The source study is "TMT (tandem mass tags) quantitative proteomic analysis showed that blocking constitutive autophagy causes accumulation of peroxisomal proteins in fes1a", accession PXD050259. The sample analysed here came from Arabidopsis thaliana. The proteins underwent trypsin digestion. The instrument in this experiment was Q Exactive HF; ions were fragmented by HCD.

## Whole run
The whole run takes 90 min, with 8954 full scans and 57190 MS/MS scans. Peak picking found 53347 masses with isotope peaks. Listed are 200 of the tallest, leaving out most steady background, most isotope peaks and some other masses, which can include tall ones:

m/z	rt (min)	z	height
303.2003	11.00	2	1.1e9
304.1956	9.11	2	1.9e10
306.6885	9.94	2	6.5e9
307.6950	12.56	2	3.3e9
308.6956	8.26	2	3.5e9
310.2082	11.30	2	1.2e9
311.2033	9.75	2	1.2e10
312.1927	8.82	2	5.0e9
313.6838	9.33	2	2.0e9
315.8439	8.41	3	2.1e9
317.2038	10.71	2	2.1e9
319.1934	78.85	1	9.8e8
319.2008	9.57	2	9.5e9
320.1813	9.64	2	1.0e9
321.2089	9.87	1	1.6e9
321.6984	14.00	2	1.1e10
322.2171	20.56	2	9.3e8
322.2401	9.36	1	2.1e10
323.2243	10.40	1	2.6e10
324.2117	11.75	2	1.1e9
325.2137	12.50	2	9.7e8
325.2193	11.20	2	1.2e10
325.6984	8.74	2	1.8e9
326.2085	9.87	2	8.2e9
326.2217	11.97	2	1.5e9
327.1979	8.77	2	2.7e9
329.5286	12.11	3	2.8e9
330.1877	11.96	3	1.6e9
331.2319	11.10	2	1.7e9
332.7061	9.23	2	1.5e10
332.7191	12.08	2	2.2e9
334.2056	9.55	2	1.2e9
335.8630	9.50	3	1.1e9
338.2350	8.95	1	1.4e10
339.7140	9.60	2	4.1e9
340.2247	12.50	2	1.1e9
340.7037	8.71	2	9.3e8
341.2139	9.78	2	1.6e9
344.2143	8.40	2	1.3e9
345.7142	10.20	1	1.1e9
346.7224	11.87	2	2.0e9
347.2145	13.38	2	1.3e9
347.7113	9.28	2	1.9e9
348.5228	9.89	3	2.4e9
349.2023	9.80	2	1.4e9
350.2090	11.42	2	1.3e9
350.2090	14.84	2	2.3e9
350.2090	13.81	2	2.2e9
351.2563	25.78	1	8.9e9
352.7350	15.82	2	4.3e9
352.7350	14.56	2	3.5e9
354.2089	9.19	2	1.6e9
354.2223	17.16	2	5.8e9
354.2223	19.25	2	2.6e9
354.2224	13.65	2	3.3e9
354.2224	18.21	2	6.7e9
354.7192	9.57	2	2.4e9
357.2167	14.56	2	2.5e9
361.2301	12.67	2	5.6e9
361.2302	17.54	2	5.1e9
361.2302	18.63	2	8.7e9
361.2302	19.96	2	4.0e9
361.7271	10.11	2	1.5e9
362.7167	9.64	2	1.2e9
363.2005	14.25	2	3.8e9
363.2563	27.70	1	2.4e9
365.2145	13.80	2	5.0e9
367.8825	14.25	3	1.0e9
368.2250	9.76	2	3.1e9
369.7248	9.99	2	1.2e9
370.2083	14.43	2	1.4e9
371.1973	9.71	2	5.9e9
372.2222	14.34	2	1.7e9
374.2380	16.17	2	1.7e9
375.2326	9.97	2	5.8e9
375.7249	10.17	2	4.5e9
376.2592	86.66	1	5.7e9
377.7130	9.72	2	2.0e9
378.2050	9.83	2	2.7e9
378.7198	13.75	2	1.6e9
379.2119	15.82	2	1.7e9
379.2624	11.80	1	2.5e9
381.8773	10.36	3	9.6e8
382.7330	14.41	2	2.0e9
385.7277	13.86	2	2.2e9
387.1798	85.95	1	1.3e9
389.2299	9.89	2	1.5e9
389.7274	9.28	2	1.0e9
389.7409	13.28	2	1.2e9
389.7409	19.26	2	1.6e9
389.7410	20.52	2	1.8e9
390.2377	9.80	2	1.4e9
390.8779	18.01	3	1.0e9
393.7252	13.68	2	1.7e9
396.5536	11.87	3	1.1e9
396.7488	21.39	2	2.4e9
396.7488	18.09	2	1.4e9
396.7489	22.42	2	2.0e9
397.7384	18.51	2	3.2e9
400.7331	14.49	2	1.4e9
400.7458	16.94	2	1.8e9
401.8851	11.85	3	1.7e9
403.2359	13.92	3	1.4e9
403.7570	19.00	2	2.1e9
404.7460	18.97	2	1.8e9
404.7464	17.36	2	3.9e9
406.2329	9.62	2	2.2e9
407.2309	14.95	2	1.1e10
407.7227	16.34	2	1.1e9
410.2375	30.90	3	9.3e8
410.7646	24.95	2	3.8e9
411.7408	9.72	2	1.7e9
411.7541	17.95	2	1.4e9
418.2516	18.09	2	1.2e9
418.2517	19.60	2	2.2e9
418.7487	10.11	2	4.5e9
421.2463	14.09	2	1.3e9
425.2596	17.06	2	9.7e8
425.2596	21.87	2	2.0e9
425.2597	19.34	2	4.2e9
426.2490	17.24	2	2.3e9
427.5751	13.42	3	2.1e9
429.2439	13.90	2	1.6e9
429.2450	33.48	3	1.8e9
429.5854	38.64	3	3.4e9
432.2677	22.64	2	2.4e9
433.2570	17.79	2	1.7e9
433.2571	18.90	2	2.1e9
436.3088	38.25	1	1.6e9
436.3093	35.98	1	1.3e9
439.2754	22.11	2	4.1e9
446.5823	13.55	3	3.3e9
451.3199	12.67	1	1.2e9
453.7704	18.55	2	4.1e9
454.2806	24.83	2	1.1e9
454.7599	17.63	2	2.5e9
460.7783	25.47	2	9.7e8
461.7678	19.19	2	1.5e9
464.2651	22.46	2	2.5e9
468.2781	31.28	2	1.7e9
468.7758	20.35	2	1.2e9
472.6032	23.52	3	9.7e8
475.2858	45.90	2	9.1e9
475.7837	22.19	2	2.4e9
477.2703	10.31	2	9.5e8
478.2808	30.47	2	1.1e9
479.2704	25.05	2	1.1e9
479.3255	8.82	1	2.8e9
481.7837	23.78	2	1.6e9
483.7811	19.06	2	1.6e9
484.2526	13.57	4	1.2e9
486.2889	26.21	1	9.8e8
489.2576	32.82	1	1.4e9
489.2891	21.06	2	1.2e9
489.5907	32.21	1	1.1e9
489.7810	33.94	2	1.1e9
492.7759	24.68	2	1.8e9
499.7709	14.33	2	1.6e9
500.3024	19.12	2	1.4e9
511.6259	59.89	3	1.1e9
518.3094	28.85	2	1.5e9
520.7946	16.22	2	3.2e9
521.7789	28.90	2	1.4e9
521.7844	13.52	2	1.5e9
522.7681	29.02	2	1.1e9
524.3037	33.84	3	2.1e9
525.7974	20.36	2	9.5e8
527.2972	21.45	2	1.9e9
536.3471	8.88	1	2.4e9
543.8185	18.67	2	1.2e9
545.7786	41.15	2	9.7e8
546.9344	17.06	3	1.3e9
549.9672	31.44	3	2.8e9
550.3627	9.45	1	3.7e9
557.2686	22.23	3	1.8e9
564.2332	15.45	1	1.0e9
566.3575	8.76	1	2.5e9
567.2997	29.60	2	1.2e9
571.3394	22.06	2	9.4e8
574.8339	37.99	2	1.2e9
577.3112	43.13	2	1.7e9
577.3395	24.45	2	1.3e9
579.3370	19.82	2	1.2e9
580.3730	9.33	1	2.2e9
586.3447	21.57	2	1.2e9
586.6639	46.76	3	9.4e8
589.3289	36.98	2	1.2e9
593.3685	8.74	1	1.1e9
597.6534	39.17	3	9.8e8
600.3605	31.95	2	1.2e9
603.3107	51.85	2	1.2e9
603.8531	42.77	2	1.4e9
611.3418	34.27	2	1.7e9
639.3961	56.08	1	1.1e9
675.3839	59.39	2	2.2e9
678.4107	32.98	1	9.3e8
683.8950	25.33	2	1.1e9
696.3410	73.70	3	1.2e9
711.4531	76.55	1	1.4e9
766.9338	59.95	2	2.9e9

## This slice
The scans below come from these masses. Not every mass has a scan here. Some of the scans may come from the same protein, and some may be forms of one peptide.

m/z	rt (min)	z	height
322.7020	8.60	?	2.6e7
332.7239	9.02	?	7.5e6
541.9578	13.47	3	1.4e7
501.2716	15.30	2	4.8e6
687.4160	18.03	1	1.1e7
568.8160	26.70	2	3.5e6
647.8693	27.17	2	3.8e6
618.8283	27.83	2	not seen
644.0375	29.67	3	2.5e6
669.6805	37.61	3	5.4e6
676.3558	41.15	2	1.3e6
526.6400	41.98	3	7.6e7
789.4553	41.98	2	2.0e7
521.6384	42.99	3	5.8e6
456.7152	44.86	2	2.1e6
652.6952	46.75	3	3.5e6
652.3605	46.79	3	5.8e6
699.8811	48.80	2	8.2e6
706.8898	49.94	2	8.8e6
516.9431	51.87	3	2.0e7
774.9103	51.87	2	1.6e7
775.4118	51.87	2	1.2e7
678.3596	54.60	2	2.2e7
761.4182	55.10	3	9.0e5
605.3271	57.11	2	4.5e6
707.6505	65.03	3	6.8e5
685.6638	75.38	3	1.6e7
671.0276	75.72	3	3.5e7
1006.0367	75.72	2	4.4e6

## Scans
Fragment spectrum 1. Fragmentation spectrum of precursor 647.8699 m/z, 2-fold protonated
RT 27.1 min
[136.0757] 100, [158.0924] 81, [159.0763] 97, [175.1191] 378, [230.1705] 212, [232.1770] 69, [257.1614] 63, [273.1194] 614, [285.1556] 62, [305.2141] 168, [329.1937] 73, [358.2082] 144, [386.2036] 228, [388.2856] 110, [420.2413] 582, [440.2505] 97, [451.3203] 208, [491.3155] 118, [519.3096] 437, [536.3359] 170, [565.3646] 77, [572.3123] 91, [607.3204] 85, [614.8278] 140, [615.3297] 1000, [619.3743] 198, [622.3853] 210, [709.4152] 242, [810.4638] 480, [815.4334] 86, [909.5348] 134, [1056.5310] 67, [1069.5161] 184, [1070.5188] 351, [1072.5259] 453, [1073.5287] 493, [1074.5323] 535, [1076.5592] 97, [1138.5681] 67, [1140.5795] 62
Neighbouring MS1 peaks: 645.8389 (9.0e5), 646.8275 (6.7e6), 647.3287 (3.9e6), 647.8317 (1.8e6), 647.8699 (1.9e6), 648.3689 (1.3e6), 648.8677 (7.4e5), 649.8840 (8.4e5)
Candidates:
#1 TGNLVTSGNK[+304.2071]	firm
Labelled peaks: {"451.3203": "y1+", "565.3646": "y2+", "622.3853": "y3+", "709.4152": "y4+", "810.4638": "y5+", "909.5348": "y6+", "159.0763": "b2+", "273.1194": "b3+", "386.2036": "b4+", "358.2082": "a4+", "285.1556": "int(GNL)", "305.2141": "cleaved tag"}

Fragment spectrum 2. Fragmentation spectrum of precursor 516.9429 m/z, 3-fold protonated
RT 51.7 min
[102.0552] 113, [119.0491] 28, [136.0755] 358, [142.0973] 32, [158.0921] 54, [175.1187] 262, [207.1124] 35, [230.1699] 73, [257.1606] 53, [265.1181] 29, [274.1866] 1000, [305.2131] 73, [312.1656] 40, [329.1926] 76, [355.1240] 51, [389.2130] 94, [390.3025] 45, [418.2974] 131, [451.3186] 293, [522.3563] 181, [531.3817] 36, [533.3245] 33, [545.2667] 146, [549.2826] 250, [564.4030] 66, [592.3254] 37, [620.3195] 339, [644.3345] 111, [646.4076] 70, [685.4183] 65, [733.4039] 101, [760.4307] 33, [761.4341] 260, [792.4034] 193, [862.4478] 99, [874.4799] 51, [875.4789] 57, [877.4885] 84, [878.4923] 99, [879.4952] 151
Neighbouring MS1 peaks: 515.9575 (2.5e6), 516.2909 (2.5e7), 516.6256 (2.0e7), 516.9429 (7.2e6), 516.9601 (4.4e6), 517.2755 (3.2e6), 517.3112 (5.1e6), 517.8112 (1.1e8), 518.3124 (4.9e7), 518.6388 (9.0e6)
Candidates:
#1 [+304.2071]-IDGSDIVSEGPR	firm
Labelled peaks: {"175.1187": "y1+", "329.1926": "y3+", "545.2667": "y5+", "644.3345": "y6+", "418.2974": "b1+", "533.3245": "b2+", "792.4034": "b5+", "158.0921": "y1-NH3+", "312.1656": "y3-NH3+", "390.3025": "a1+", "102.0552": "E immonium", "305.2131": "cleaved tag"}

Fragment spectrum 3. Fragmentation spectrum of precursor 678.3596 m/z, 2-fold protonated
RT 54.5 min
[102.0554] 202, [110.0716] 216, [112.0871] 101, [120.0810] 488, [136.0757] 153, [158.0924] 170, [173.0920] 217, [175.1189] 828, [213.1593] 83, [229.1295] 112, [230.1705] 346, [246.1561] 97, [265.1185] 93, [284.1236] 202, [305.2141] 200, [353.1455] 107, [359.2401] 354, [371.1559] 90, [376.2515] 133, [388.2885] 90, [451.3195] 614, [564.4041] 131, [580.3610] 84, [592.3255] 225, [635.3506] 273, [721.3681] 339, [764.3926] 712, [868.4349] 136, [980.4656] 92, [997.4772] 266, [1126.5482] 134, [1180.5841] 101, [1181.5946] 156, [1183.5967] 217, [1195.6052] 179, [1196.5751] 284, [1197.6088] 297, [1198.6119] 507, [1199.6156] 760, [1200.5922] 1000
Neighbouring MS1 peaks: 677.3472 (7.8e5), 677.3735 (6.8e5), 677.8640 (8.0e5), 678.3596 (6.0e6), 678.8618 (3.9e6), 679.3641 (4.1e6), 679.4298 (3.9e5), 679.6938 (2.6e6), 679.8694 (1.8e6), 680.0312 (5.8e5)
Candidates:
#1 [+304.2071]-ATDEFELAR	firm
Labelled peaks: {"175.1189": "y1+", "246.1561": "y2+", "359.2401": "y3+", "635.3506": "y5+", "764.3926": "y6+", "980.4656": "y8+", "376.2515": "b1+", "592.3255": "b3+", "721.3681": "b4+", "868.4349": "b5+", "997.4772": "b6+", "1181.5946": "b8+", "158.0924": "y1-NH3+", "229.1295": "y2-NH3+", "102.0554": "E immonium", "112.0871": "R-NH3 immonium", "120.0810": "F immonium", "305.2141": "cleaved tag"}

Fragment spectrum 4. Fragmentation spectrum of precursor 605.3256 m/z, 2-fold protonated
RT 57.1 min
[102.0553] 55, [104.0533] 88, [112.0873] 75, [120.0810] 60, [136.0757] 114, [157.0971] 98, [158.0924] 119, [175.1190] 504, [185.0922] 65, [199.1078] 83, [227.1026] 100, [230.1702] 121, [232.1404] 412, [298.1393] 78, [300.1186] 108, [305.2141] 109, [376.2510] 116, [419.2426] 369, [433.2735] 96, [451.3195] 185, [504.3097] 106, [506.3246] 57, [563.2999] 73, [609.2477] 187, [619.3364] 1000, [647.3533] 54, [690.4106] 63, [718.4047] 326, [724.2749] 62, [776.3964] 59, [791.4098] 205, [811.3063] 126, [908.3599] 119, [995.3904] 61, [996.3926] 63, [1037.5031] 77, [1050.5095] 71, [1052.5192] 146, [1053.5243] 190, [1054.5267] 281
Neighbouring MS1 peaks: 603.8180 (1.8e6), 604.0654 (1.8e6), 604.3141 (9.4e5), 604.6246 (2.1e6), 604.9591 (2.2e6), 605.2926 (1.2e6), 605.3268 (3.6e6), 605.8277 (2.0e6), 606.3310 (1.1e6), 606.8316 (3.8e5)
Candidates:
#1 [+304.2071]-EEIDMLR	firm
Labelled peaks: {"175.1190": "y1+", "419.2426": "y3+", "647.3533": "y5+", "776.3964": "y6+", "563.2999": "b2+", "791.4098": "b4+", "158.0924": "y1-NH3+", "102.0553": "E immonium", "104.0533": "M immonium", "112.0873": "R-NH3 immonium", "305.2141": "cleaved tag"}
Likely co-fragmented peptide: [+304.2071]-AGADVVSPSDMMDGR, charge 3, m/z 604.63; its peaks: y2+ 232.1404, b2+ 433.2735, b3+ 504.3097, y5+ 609.2477, b4+ 619.3364, b5+ 718.4047, y6+ 724.2749, y7+ 811.3063, y8+ 908.3599, y9+ 995.3904

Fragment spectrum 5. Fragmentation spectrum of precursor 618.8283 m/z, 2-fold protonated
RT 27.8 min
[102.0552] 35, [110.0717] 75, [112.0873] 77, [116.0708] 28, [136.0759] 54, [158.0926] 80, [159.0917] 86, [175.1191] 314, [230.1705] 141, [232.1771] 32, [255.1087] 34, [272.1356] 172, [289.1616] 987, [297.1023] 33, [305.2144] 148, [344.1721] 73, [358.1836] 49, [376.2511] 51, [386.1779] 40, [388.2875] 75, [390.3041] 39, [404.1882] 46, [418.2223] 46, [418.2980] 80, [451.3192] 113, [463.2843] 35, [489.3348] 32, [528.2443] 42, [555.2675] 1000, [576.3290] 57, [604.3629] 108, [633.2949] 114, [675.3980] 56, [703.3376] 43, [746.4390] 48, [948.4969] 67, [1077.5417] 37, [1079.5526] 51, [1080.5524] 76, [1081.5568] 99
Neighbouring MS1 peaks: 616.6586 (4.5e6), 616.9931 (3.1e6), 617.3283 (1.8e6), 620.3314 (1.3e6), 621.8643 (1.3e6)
Candidates:
#1 [+304.2071]-LADAASN[+0.9840]NR	firm
Labelled peaks: {"175.1191": "y1+", "289.1616": "y2+", "404.1882": "y3+", "633.2949": "y6+", "418.2980": "b1+", "489.3348": "b2+", "604.3629": "b3+", "675.3980": "b4+", "746.4390": "b5+", "948.4969": "b7+", "158.0926": "y1-NH3+", "272.1356": "y2-NH3+", "386.1779": "y3-H2O+", "390.3041": "a1+", "112.0873": "R-NH3 immonium", "305.2144": "cleaved tag"}

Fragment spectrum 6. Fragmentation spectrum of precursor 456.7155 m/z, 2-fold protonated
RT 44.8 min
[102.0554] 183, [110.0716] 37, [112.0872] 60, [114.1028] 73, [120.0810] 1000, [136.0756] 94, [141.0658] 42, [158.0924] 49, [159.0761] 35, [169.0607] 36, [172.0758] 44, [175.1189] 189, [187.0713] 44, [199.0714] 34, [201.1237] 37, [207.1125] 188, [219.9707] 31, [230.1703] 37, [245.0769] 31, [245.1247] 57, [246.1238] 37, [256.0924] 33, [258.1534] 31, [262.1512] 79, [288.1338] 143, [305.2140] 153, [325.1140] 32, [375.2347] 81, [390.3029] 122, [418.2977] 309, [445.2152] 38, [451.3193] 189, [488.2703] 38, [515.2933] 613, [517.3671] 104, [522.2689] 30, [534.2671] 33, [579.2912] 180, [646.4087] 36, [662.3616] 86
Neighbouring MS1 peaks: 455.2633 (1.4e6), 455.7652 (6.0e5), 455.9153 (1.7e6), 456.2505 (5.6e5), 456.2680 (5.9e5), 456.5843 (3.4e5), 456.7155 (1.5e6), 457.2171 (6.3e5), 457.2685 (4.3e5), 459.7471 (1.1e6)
Candidates:
#1 [+42.0106]-GSFGM[+15.9949]LSR	firm
Labelled peaks: {"175.1189": "y1+", "262.1512": "y2+", "375.2347": "y3+", "522.2689": "y4+", "579.2912": "y5+", "187.0713": "b2+", "158.0924": "y1-NH3+", "245.1247": "y2-NH3+", "515.2933": "y5-CH4SO+", "662.3616": "y6-CH4SO+", "169.0607": "b2-H2O+", "159.0761": "a2+", "112.0872": "R-NH3 immonium", "120.0810": "F immonium"}

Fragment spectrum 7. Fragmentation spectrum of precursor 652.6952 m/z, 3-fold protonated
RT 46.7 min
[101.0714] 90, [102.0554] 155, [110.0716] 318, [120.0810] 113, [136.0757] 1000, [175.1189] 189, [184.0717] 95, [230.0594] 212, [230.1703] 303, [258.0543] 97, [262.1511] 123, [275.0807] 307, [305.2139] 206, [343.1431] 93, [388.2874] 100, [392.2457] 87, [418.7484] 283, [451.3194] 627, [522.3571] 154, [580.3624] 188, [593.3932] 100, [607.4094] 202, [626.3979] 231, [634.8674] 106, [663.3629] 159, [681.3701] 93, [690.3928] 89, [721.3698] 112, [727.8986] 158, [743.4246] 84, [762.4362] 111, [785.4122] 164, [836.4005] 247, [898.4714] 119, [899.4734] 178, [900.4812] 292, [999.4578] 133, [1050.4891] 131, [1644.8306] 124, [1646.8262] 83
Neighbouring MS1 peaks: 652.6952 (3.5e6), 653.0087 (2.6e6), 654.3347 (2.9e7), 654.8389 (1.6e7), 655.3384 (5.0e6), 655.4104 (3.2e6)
Candidates:
#1 [+304.2071]-SAAEVIEDGDRGK[+304.2071] with an M+1 precursor	fair
Labelled peaks: {"451.3194": "y1+", "418.7484": "y5++", "392.2457": "b1+", "663.3629": "b4+", "762.4362": "b5+", "102.0554": "E immonium", "305.2139": "cleaved tag"}

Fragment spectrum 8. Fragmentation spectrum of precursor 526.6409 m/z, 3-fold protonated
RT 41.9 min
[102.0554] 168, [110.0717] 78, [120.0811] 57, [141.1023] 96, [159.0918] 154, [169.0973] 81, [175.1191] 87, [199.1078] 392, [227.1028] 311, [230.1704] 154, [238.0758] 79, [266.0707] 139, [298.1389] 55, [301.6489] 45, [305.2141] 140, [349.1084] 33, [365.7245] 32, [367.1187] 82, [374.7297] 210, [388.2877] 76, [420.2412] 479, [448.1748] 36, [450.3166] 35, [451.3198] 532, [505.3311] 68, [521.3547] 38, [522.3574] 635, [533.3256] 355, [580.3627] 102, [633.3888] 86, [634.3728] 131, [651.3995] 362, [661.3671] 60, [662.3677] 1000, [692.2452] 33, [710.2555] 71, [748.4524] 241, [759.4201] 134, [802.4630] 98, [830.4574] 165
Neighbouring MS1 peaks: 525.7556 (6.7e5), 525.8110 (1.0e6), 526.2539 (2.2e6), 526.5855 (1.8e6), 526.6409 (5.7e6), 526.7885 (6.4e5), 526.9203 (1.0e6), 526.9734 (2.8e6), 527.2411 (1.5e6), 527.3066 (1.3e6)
Candidates:
#1 [+304.2071]-DIEPAPEAK[+304.2071]	firm
Labelled peaks: {"451.3198": "y1+", "522.3574": "y2+", "651.3995": "y3+", "748.4524": "y4+", "374.7297": "y4++", "420.2412": "b1+", "533.3256": "b2+", "662.3677": "b3+", "759.4201": "b4+", "830.4574": "b5+", "633.3888": "y3-H2O+", "365.7245": "y4-H2O++", "802.4630": "y5-NH3+", "505.3311": "a2+", "634.3728": "a3+", "141.1023": "int(PA-CO)", "169.0973": "int(PA)", "199.1078": "int(EP-CO)", "227.1028": "int(EP)", "298.1389": "int(EPA)", "102.0554": "E immonium", "305.2141": "cleaved tag"}

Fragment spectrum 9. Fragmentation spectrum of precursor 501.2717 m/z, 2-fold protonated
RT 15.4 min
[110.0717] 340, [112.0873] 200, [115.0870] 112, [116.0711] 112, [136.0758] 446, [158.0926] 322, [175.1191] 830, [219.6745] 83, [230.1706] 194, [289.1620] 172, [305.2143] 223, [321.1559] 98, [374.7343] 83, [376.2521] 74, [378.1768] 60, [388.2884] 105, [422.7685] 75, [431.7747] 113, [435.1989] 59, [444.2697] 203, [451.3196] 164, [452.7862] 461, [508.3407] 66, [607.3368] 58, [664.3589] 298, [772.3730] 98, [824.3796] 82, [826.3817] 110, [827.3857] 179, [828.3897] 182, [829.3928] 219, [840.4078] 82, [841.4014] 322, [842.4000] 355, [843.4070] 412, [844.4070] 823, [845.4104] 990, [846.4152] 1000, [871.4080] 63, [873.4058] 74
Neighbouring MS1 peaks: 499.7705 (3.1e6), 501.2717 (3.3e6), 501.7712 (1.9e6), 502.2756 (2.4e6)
Candidates:
#1 [+304.2071]-ASSGGYR	firm
Labelled peaks: {"175.1191": "y1+", "376.2521": "b1+", "607.3368": "b4+", "664.3589": "b5+", "158.0926": "y1-NH3+", "321.1559": "y2-NH3+", "378.1768": "y3-NH3+", "435.1989": "y4-NH3+", "112.0873": "R-NH3 immonium", "136.0758": "Y immonium", "305.2143": "cleaved tag"}

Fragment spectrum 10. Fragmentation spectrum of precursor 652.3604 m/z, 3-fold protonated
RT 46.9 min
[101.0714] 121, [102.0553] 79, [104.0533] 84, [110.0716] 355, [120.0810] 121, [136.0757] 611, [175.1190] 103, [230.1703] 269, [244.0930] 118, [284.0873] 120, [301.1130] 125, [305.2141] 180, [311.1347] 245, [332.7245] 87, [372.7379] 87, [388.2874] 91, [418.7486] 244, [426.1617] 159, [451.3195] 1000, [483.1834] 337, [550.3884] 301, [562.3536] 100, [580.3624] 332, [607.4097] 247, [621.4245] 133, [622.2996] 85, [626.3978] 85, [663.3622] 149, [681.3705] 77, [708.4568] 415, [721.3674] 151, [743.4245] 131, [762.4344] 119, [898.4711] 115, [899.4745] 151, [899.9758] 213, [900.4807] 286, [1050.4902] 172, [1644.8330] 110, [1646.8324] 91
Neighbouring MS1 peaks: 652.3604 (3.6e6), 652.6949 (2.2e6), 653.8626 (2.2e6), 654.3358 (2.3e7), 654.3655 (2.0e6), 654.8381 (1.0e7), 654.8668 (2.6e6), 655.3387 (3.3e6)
Candidates:
#1 [+304.2071]-SAAEVIEDGDRGK[+304.2071]	good
Labelled peaks: {"451.3195": "y1+", "332.7245": "y3++", "418.7486": "y5++", "663.3622": "b4+", "762.4344": "b5+", "102.0553": "E immonium", "305.2141": "cleaved tag"}

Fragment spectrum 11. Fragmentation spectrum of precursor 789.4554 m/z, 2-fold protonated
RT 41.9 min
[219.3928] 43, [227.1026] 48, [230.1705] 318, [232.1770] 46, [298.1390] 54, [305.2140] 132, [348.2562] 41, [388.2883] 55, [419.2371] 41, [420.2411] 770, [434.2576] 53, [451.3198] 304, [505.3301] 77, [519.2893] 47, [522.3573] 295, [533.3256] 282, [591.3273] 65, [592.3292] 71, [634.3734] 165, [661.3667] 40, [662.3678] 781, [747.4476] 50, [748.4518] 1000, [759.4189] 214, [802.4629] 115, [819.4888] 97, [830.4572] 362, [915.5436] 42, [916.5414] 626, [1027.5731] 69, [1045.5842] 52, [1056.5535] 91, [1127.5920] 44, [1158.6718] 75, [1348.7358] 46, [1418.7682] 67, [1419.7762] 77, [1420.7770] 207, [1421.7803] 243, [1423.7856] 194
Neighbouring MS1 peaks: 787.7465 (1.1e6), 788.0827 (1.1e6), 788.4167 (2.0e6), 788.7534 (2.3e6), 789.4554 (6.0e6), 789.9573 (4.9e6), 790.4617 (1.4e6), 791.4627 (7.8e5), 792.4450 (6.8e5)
The same neutral mass as scan 8, in a different charge state and at about the same time. Recurring here: scan 8's b1+, b2+, b3+, b4+, b5+, y1+, y2+ and y4+.
Candidates:
#1 [+304.2071]-DIEPAPEAK[+304.2071]	firm
Labelled peaks: {"451.3198": "y1+", "522.3573": "y2+", "748.4518": "y4+", "819.4888": "y5+", "916.5414": "y6+", "1045.5842": "y7+", "1158.6718": "y8+", "420.2411": "b1+", "533.3256": "b2+", "662.3678": "b3+", "759.4189": "b4+", "830.4572": "b5+", "1056.5535": "b7+", "1127.5920": "b8+", "802.4629": "y5-NH3+", "1027.5731": "y7-H2O+", "505.3301": "a2+", "634.3734": "a3+", "227.1026": "int(EP)", "298.1390": "int(EPA)", "305.2140": "cleaved tag"}

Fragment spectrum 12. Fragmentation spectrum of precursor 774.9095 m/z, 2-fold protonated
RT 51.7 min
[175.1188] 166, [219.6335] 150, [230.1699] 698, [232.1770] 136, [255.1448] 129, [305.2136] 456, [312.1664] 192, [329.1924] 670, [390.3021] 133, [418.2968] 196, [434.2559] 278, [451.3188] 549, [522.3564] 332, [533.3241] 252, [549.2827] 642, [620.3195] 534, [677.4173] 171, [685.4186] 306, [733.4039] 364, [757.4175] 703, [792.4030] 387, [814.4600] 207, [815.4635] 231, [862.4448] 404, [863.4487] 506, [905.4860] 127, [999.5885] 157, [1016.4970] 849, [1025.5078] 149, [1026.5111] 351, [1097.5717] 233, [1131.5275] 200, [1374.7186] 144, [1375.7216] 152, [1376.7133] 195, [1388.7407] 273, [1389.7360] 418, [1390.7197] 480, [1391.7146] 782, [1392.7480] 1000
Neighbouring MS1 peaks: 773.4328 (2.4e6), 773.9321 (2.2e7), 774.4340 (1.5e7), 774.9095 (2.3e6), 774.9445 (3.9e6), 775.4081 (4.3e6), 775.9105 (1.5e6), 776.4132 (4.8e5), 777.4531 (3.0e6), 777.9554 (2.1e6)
The same neutral mass as scan 2, in a different charge state and at about the same time. Shared peaks include scan 2's b1+, b2+, b5+, y1+ and y3+.
Candidates:
#1 [+304.2071]-IDGSDIVSEGPR	good
Labelled peaks: {"175.1188": "y1+", "329.1924": "y3+", "757.4175": "y7+", "1016.4970": "y10+", "1131.5275": "y11+", "418.2968": "b1+", "533.3241": "b2+", "792.4030": "b5+", "905.4860": "b6+", "255.1448": "y2-NH3+", "312.1664": "y3-NH3+", "390.3021": "a1+", "305.2136": "cleaved tag"}
Likely co-fragmented peptide: [+304.2071]-EDAIEYAK[+304.2071], charge 2, m/z 773.93; its peaks: y1+ 451.3188, y2+ 522.3564, b2+ 549.2827, b3+ 620.3195, y3+ 685.4186, b4+ 733.4039, y4+ 814.4600, b5+ 862.4448, b6+ 1025.5078

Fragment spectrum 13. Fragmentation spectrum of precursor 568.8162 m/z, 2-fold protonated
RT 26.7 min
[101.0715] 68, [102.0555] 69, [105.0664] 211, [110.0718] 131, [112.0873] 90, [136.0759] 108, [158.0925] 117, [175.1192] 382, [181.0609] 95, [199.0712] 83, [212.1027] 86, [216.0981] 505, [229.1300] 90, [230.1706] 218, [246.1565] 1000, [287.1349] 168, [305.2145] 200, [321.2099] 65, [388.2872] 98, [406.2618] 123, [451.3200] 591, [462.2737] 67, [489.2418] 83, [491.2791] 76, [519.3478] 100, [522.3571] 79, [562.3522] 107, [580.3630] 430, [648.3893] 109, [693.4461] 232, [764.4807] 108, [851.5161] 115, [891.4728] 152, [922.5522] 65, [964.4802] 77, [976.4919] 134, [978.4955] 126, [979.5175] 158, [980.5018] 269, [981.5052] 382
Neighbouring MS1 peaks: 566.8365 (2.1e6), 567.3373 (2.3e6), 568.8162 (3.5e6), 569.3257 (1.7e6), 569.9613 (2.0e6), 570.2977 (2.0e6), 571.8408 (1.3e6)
Candidates:
#1 [+304.2071]-TLEQDAR	firm
Labelled peaks: {"175.1192": "y1+", "246.1565": "y2+", "489.2418": "y4+", "406.2618": "b1+", "519.3478": "b2+", "648.3893": "b3+", "891.4728": "b5+", "158.0925": "y1-NH3+", "229.1300": "y2-NH3+", "101.0715": "Q immonium", "102.0555": "E immonium", "112.0873": "R-NH3 immonium", "305.2145": "cleaved tag"}

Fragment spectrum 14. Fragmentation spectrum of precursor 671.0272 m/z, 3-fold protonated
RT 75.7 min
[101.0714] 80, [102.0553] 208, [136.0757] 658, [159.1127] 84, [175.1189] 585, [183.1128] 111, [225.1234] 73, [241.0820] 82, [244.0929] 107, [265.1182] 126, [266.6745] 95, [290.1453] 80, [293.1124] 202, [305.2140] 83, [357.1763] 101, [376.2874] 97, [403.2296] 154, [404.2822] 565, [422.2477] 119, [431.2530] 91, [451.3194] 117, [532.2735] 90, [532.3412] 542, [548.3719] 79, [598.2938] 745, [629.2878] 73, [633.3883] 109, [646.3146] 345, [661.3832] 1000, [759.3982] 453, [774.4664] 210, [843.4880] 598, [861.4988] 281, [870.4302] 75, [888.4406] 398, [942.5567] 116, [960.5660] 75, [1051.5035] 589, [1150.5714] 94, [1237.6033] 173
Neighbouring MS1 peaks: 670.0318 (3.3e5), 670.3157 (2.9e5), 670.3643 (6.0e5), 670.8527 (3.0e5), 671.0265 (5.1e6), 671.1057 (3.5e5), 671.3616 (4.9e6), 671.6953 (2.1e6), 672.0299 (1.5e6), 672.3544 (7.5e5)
Candidates:
#1 [+304.2071]-VQELSVYEINELDR	firm
Labelled peaks: {"175.1189": "y1+", "290.1453": "y2+", "403.2296": "y3+", "532.2735": "y4+", "646.3146": "y5+", "759.3982": "y6+", "888.4406": "y7+", "1051.5035": "y8+", "1150.5714": "y9+", "1237.6033": "y10+", "404.2822": "b1+", "532.3412": "b2+", "661.3832": "b3+", "774.4664": "b4+", "861.4988": "b5+", "960.5660": "b6+", "629.2878": "y5-NH3+", "870.4302": "y7-H2O+", "843.4880": "b5-H2O+", "942.5567": "b6-H2O+", "376.2874": "a1+", "633.3883": "a3+", "244.0929": "int(NE)", "265.1182": "int(YE-CO)", "293.1124": "int(YE)", "357.1763": "int(EIN)", "101.0714": "Q immonium", "102.0553": "E immonium", "136.0757": "Y immonium", "305.2140": "cleaved tag"}

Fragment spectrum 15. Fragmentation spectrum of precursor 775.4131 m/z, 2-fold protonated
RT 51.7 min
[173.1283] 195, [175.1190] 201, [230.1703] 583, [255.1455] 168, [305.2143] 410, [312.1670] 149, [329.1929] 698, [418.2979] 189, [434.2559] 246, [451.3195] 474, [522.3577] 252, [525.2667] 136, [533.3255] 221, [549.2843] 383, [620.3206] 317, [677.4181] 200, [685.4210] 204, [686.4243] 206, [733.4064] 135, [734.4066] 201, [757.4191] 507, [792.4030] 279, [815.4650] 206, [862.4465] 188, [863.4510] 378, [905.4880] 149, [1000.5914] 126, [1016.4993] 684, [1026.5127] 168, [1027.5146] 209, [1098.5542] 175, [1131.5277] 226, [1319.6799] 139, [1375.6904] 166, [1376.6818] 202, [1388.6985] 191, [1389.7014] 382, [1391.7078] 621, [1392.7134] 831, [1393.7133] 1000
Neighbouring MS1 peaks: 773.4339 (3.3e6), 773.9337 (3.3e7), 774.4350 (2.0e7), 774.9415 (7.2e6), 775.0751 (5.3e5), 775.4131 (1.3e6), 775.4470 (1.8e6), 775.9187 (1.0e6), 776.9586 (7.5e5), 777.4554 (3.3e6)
Candidates:
#1 [+304.2071]-IDGSDIVSEGPR with an M+1 precursor	firm
Labelled peaks: {"175.1190": "y1+", "329.1929": "y3+", "757.4191": "y7+", "1016.4993": "y10+", "1131.5277": "y11+", "418.2979": "b1+", "533.3255": "b2+", "792.4030": "b5+", "905.4880": "b6+", "255.1455": "y2-NH3+", "312.1670": "y3-NH3+", "305.2143": "cleaved tag"}

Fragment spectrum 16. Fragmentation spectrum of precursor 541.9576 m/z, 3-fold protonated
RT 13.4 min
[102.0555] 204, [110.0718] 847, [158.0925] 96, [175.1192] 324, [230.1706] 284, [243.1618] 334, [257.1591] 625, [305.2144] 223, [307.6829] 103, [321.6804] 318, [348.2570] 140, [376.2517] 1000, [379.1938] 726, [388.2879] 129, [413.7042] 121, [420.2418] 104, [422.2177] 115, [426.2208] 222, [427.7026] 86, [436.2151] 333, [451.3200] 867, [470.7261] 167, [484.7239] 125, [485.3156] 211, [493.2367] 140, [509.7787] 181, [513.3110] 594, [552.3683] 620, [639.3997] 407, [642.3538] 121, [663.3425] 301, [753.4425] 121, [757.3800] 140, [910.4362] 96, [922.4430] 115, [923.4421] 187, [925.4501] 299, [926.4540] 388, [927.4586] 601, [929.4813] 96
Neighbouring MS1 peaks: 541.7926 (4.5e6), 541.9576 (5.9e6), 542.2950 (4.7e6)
Candidates:
#1 [+304.2071]-AHEDNNSTK[+304.2071]	firm
Labelled peaks: {"451.3200": "y1+", "552.3683": "y2+", "639.3997": "y3+", "753.4425": "y4+", "376.2517": "b1+", "513.3110": "b2+", "257.1591": "b2++", "642.3538": "b3+", "321.6804": "b3++", "757.3800": "b4+", "379.1938": "b4++", "436.2151": "b5++", "493.2367": "b6++", "427.7026": "b5-NH3++", "484.7239": "b6-NH3++", "348.2570": "a1+", "485.3156": "a2+", "102.0555": "E immonium", "110.0718": "H immonium", "305.2144": "cleaved tag"}

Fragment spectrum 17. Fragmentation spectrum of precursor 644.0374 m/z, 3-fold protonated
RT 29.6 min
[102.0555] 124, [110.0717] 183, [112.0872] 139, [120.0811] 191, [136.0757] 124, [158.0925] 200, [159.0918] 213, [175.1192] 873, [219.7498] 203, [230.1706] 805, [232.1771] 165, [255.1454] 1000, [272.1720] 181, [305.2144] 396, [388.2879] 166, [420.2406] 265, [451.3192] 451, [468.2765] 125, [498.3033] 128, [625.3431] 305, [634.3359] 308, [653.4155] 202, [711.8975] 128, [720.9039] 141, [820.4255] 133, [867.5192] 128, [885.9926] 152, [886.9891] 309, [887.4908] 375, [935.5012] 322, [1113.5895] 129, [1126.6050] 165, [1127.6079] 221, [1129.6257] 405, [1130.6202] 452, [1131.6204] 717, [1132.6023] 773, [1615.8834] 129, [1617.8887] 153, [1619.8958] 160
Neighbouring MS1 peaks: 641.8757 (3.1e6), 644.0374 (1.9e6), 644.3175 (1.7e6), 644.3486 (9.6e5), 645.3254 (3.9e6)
Candidates:
#1 [+304.2071]-EK[+304.2071]EPEEEK[+304.2071]	good
Labelled peaks: {"451.3192": "y1+", "935.5012": "y5+", "498.3033": "b3++", "820.4255": "y4-H2O+", "102.0555": "E immonium", "305.2144": "cleaved tag"}

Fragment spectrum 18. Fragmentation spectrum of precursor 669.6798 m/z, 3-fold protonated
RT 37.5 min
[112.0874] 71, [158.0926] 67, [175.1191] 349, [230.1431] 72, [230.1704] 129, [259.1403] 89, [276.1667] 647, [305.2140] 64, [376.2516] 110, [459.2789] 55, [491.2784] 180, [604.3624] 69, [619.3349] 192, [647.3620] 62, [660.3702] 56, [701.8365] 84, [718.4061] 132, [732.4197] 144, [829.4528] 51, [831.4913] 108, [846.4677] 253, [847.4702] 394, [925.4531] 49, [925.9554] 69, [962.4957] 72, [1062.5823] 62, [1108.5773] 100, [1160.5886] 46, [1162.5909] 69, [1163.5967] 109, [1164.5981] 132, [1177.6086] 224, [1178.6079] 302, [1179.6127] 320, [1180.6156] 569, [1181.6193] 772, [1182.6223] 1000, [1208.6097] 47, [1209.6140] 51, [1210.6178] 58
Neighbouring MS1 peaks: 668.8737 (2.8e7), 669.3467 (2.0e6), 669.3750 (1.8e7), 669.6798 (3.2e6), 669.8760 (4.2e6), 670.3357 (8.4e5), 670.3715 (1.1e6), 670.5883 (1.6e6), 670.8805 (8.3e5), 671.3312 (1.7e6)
Candidates:
#1 [+304.2071]-ALDNLQTENEDQRR with an M+1 precursor	good
Labelled peaks: {"175.1191": "y1+", "459.2789": "y3+", "230.1431": "y3++", "701.8365": "y11++", "376.2516": "b1+", "604.3624": "b3+", "718.4061": "b4+", "831.4913": "b5+", "158.0926": "y1-NH3+", "112.0874": "R-NH3 immonium", "305.2140": "cleaved tag"}

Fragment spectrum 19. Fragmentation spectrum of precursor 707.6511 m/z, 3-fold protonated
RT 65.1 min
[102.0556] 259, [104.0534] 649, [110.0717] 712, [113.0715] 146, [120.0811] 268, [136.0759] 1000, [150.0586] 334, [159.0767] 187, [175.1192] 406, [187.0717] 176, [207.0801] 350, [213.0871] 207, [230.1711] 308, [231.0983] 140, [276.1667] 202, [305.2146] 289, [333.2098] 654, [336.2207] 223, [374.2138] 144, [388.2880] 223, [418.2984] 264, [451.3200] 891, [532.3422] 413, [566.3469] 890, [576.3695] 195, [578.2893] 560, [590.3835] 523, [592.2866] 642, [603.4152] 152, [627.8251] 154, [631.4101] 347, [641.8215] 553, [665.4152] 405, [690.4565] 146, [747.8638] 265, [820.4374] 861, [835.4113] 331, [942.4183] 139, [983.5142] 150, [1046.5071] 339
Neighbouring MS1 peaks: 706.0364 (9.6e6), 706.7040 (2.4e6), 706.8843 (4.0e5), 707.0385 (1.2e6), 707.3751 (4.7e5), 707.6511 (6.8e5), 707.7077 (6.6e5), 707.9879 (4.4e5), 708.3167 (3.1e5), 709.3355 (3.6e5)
Candidates:
#1 [+304.2071]-ADENTPNHVPDMASMGM	good
Labelled peaks: {"150.0586": "y1+", "207.0801": "y2+", "835.4113": "b5+", "1046.5071": "b7+", "592.2866": "b8++", "641.8215": "b9++", "747.8638": "b11++", "102.0556": "E immonium", "104.0534": "M immonium", "110.0717": "H immonium", "305.2146": "cleaved tag"}

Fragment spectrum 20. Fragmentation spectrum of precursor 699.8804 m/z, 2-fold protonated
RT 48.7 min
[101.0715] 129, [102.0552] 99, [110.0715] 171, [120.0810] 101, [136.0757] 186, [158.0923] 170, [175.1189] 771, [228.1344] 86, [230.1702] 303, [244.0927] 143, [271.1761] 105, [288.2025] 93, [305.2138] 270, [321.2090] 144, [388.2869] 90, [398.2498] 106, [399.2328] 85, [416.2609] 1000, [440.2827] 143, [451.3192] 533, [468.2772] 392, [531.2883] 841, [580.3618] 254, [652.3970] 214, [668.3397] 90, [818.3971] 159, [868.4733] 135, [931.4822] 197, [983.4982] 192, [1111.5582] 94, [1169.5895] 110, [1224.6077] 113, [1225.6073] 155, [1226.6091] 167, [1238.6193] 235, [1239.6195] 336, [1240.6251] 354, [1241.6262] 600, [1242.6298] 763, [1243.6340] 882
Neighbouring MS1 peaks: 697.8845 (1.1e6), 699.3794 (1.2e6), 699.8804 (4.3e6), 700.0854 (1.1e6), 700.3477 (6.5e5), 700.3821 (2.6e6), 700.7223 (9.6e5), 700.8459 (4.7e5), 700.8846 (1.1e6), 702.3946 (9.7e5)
Candidates:
#1 [+304.2071]-YLATDDQIR	firm
Labelled peaks: {"175.1189": "y1+", "288.2025": "y2+", "416.2609": "y3+", "531.2883": "y4+", "818.3971": "y7+", "931.4822": "y8+", "468.2772": "b1+", "652.3970": "b3+", "868.4733": "b5+", "983.4982": "b6+", "1111.5582": "b7+", "158.0923": "y1-NH3+", "271.1761": "y2-NH3+", "398.2498": "y3-H2O+", "399.2328": "y3-NH3+", "440.2827": "a1+", "244.0927": "int(DQ)", "101.0715": "Q immonium", "136.0757": "Y immonium", "305.2138": "cleaved tag"}

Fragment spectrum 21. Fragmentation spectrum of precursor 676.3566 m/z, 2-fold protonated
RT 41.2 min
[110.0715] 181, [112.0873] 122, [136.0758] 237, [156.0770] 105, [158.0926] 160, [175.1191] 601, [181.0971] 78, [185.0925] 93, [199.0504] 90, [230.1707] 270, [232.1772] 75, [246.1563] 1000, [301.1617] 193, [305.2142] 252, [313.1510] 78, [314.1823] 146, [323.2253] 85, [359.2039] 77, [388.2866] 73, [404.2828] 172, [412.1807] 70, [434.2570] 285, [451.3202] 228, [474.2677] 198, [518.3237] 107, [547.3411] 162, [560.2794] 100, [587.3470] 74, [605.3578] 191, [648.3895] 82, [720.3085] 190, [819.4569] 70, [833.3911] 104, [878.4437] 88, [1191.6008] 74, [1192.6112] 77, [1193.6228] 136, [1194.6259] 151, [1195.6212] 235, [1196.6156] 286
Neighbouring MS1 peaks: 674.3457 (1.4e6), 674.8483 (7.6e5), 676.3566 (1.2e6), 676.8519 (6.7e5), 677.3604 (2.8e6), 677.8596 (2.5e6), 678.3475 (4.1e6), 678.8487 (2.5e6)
Candidates:
#1 [+304.2071]-AGQMADLDAR	tentative
Labelled peaks: {"175.1191": "y1+", "246.1563": "y2+", "474.2677": "y4+", "878.4437": "b6+", "158.0926": "y1-NH3+", "112.0873": "R-NH3 immonium", "305.2142": "cleaved tag"}

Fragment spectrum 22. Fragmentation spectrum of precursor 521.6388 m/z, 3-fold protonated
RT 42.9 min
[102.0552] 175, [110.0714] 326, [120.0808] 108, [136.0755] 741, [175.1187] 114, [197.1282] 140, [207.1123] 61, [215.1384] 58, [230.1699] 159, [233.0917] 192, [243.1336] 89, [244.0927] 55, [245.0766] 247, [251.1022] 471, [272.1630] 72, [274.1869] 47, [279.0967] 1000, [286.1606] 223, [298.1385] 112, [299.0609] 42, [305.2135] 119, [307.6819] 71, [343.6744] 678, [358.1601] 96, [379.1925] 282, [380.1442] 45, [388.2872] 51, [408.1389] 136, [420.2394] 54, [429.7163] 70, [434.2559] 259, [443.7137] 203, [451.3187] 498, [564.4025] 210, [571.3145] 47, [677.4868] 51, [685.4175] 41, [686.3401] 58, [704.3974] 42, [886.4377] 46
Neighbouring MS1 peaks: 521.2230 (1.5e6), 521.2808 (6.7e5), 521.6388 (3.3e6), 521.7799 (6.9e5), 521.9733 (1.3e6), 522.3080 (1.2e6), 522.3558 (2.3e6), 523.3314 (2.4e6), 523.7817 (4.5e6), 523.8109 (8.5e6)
Candidates:
#1 [+304.2071]-EHDAELLK[+304.2071]	firm
Labelled peaks: {"451.3187": "y1+", "564.4025": "y2+", "677.4868": "y3+", "434.2559": "b1+", "571.3145": "b2+", "286.1606": "b2++", "686.3401": "b3+", "343.6744": "b3++", "379.1925": "b4++", "443.7137": "b5++", "102.0552": "E immonium", "110.0714": "H immonium", "305.2135": "cleaved tag"}

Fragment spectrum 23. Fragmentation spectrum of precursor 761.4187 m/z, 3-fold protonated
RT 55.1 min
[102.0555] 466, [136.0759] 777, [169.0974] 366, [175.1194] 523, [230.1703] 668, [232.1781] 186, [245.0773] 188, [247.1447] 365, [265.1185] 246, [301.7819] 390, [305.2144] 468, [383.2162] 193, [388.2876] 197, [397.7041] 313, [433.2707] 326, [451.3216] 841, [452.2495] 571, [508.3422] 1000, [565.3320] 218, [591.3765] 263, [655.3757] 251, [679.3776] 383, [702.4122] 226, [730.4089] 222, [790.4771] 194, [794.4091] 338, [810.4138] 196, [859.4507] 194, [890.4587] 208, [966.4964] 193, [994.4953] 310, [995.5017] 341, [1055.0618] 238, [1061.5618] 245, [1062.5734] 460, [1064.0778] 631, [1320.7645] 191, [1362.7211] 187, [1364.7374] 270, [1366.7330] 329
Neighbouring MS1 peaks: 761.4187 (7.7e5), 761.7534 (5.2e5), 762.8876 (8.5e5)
Candidates:
#1 [+304.2071]-QQEEAAAAAIEEEK[+304.2071]R with an M+1 precursor	tentative
Labelled peaks: {"175.1194": "y1+", "1320.7645": "y9+", "433.2707": "b1+", "890.4587": "b5+", "102.0555": "E immonium", "305.2144": "cleaved tag"}

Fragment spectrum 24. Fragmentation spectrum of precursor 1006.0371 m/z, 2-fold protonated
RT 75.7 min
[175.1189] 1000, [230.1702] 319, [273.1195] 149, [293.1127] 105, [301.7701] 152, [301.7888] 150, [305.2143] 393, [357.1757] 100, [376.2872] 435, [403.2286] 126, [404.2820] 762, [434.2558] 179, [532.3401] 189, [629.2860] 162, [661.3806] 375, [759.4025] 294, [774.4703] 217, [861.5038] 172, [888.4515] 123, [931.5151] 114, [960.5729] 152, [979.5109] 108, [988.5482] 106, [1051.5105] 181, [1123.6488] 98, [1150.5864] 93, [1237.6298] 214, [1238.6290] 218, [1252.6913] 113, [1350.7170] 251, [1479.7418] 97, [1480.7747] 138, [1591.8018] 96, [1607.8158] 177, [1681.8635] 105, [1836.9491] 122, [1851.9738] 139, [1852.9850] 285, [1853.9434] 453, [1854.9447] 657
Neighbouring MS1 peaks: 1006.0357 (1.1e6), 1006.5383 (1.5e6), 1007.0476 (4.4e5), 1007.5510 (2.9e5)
The same neutral mass as scan 14, at another charge and at about the same time. Recurring here: that scan's b6+, y1+, y3+, y6+, y7+, y8+, y9+ and y10+.
Candidates:
#1 [+304.2071]-VQELSVYEINELDR	firm
Labelled peaks: {"175.1189": "y1+", "403.2286": "y3+", "759.4025": "y6+", "888.4515": "y7+", "1051.5105": "y8+", "1150.5864": "y9+", "1237.6298": "y10+", "1479.7418": "y12+", "1607.8158": "y13+", "404.2820": "b1+", "532.3401": "b2+", "661.3806": "b3+", "774.4703": "b4+", "861.5038": "b5+", "960.5729": "b6+", "1123.6488": "b7+", "1252.6913": "b8+", "1836.9491": "b13+", "273.1195": "y2-NH3+", "629.2860": "y5-NH3+", "1591.8018": "b11-NH3+", "376.2872": "a1+", "293.1127": "int(YE)", "357.1757": "int(EIN)", "305.2143": "cleaved tag", "1238.6290": "y10+ iso1"}

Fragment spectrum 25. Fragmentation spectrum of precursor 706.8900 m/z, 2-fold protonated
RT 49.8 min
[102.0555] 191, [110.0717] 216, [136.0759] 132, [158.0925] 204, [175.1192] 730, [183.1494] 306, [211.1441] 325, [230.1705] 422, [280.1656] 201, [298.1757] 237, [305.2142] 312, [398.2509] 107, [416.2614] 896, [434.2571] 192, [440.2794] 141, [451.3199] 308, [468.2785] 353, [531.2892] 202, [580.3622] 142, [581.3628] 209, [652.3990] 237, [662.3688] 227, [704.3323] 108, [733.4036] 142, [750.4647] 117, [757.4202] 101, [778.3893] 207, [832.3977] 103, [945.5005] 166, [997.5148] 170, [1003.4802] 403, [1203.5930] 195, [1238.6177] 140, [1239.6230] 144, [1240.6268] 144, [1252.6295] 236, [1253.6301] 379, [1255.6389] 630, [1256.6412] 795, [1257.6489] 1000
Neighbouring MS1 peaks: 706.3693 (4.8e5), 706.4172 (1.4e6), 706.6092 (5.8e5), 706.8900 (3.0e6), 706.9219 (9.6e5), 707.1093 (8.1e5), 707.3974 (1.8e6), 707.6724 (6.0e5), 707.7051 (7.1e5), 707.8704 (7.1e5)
Candidates:
#1 [+304.2071]-YLATEDQIR	firm
Labelled peaks: {"175.1192": "y1+", "416.2614": "y3+", "531.2892": "y4+", "945.5005": "y8+", "468.2785": "b1+", "581.3628": "b2+", "652.3990": "b3+", "997.5148": "b6+", "158.0925": "y1-NH3+", "398.2509": "y3-H2O+", "440.2794": "a1+", "102.0555": "E immonium", "136.0759": "Y immonium", "305.2142": "cleaved tag"}

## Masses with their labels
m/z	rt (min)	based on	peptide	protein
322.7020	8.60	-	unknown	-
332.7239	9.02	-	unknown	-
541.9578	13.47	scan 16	[+304.2071]-AHEDNNSTK[+304.2071]	Uncharacterized protein (A0A178UFW7)
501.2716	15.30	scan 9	[+304.2071]-ASSGGYR	RHON1
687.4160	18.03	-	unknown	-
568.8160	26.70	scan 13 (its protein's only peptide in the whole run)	[+304.2071]-TLEQDAR	At5g44380 (rests on one peptide)
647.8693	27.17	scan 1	TGNLVTSGNK[+304.2071]	RHON1
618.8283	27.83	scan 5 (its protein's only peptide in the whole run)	[+304.2071]-LADAASN[+0.9840]NR	TBCC domain-containing protein 1 (A0A178VHF8) (rests on one peptide)
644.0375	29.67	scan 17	[+304.2071]-EK[+304.2071]EPEEEK[+304.2071]	NOC2
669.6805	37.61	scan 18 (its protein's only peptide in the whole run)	[+304.2071]-ALDNLQTENEDQRR with an M+1 precursor	At3g13860 (rests on one peptide)
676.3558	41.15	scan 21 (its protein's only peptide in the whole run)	[+304.2071]-AGQMADLDAR (only a guess)	XI-H, if the peptide is right (rests on one peptide)
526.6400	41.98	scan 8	[+304.2071]-DIEPAPEAK[+304.2071]	AOC2
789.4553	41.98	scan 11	[+304.2071]-DIEPAPEAK[+304.2071]	AOC2
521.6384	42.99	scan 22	[+304.2071]-EHDAELLK[+304.2071]	NOC2
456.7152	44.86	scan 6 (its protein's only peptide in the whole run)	[+42.0106]-GSFGM[+15.9949]LSR	ISS1 (rests on one peptide)
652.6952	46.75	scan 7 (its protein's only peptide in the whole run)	[+304.2071]-SAAEVIEDGDRGK[+304.2071] with an M+1 precursor (uncertain)	E3 ubiquitin-protein ligase (A0A5S9Y138), if the peptide is right (rests on one peptide)
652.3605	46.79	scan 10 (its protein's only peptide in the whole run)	[+304.2071]-SAAEVIEDGDRGK[+304.2071]	E3 ubiquitin-protein ligase (A0A5S9Y138) (rests on one peptide)
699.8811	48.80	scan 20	[+304.2071]-YLATDDQIR	Uncharacterized protein (A0A178UFW7)
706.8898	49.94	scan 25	[+304.2071]-YLATEDQIR	a variant or close relative of Uncharacterized protein (A0A178UFW7)
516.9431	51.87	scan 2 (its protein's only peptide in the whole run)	[+304.2071]-IDGSDIVSEGPR	PGRL1A (rests on one peptide)
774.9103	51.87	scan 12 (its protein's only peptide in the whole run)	[+304.2071]-IDGSDIVSEGPR	PGRL1A (rests on one peptide)
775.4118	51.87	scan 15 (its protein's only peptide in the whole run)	[+304.2071]-IDGSDIVSEGPR with an M+1 precursor	PGRL1A (rests on one peptide)
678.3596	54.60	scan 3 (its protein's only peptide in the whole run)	[+304.2071]-ATDEFELAR	NFS2 (rests on one peptide)
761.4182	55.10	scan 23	[+304.2071]-QQEEAAAAAIEEEK[+304.2071]R with an M+1 precursor (only a guess)	Uncharacterized protein (A0A178UFW7), if the peptide is right
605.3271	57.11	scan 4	[+304.2071]-EEIDMLR	Uncharacterized protein (A0A178UFW7)
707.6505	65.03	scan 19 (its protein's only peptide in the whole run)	[+304.2071]-ADENTPNHVPDMASMGM	At3g13860 (rests on one peptide)
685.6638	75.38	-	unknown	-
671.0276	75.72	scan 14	[+304.2071]-VQELSVYEINELDR	AOC2
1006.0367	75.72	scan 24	[+304.2071]-VQELSVYEINELDR	AOC2

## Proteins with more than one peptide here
- Scans 1 and 9: 2 peptides of Rho-N domain-containing protein 1, chloroplastic (RHON1, Q94K75). These scans cover residues 64-70 and 210-219 of its 401 residues.
- Scans 4, 16, 20 and 25: 4 peptides of Uncharacterized protein (AXX17_At5g05610, A0A178UFW7) or of its close relatives. Scan 23 may belong here too.
- Scans 8, 11, 14 and 24: 2 peptides of Allene oxide cyclase 2, chloroplastic (AOC2, Q9LS02). These scans cover residues 81-94 and 232-240 of its 253 residues.
- Scans 17 and 22: 2 peptides of Nucleolar complex-associated protein 2 (NOC2, Q9ZPV5). These scans cover residues 79-86 and 664-671 of its 764 residues.
- Scans 18 and 19: 2 peptides of Chaperonin CPN60-like 2, mitochondrial (At3g13860, Q93ZM7). These scans cover residues 455-468 and 556-572 of its 572 residues.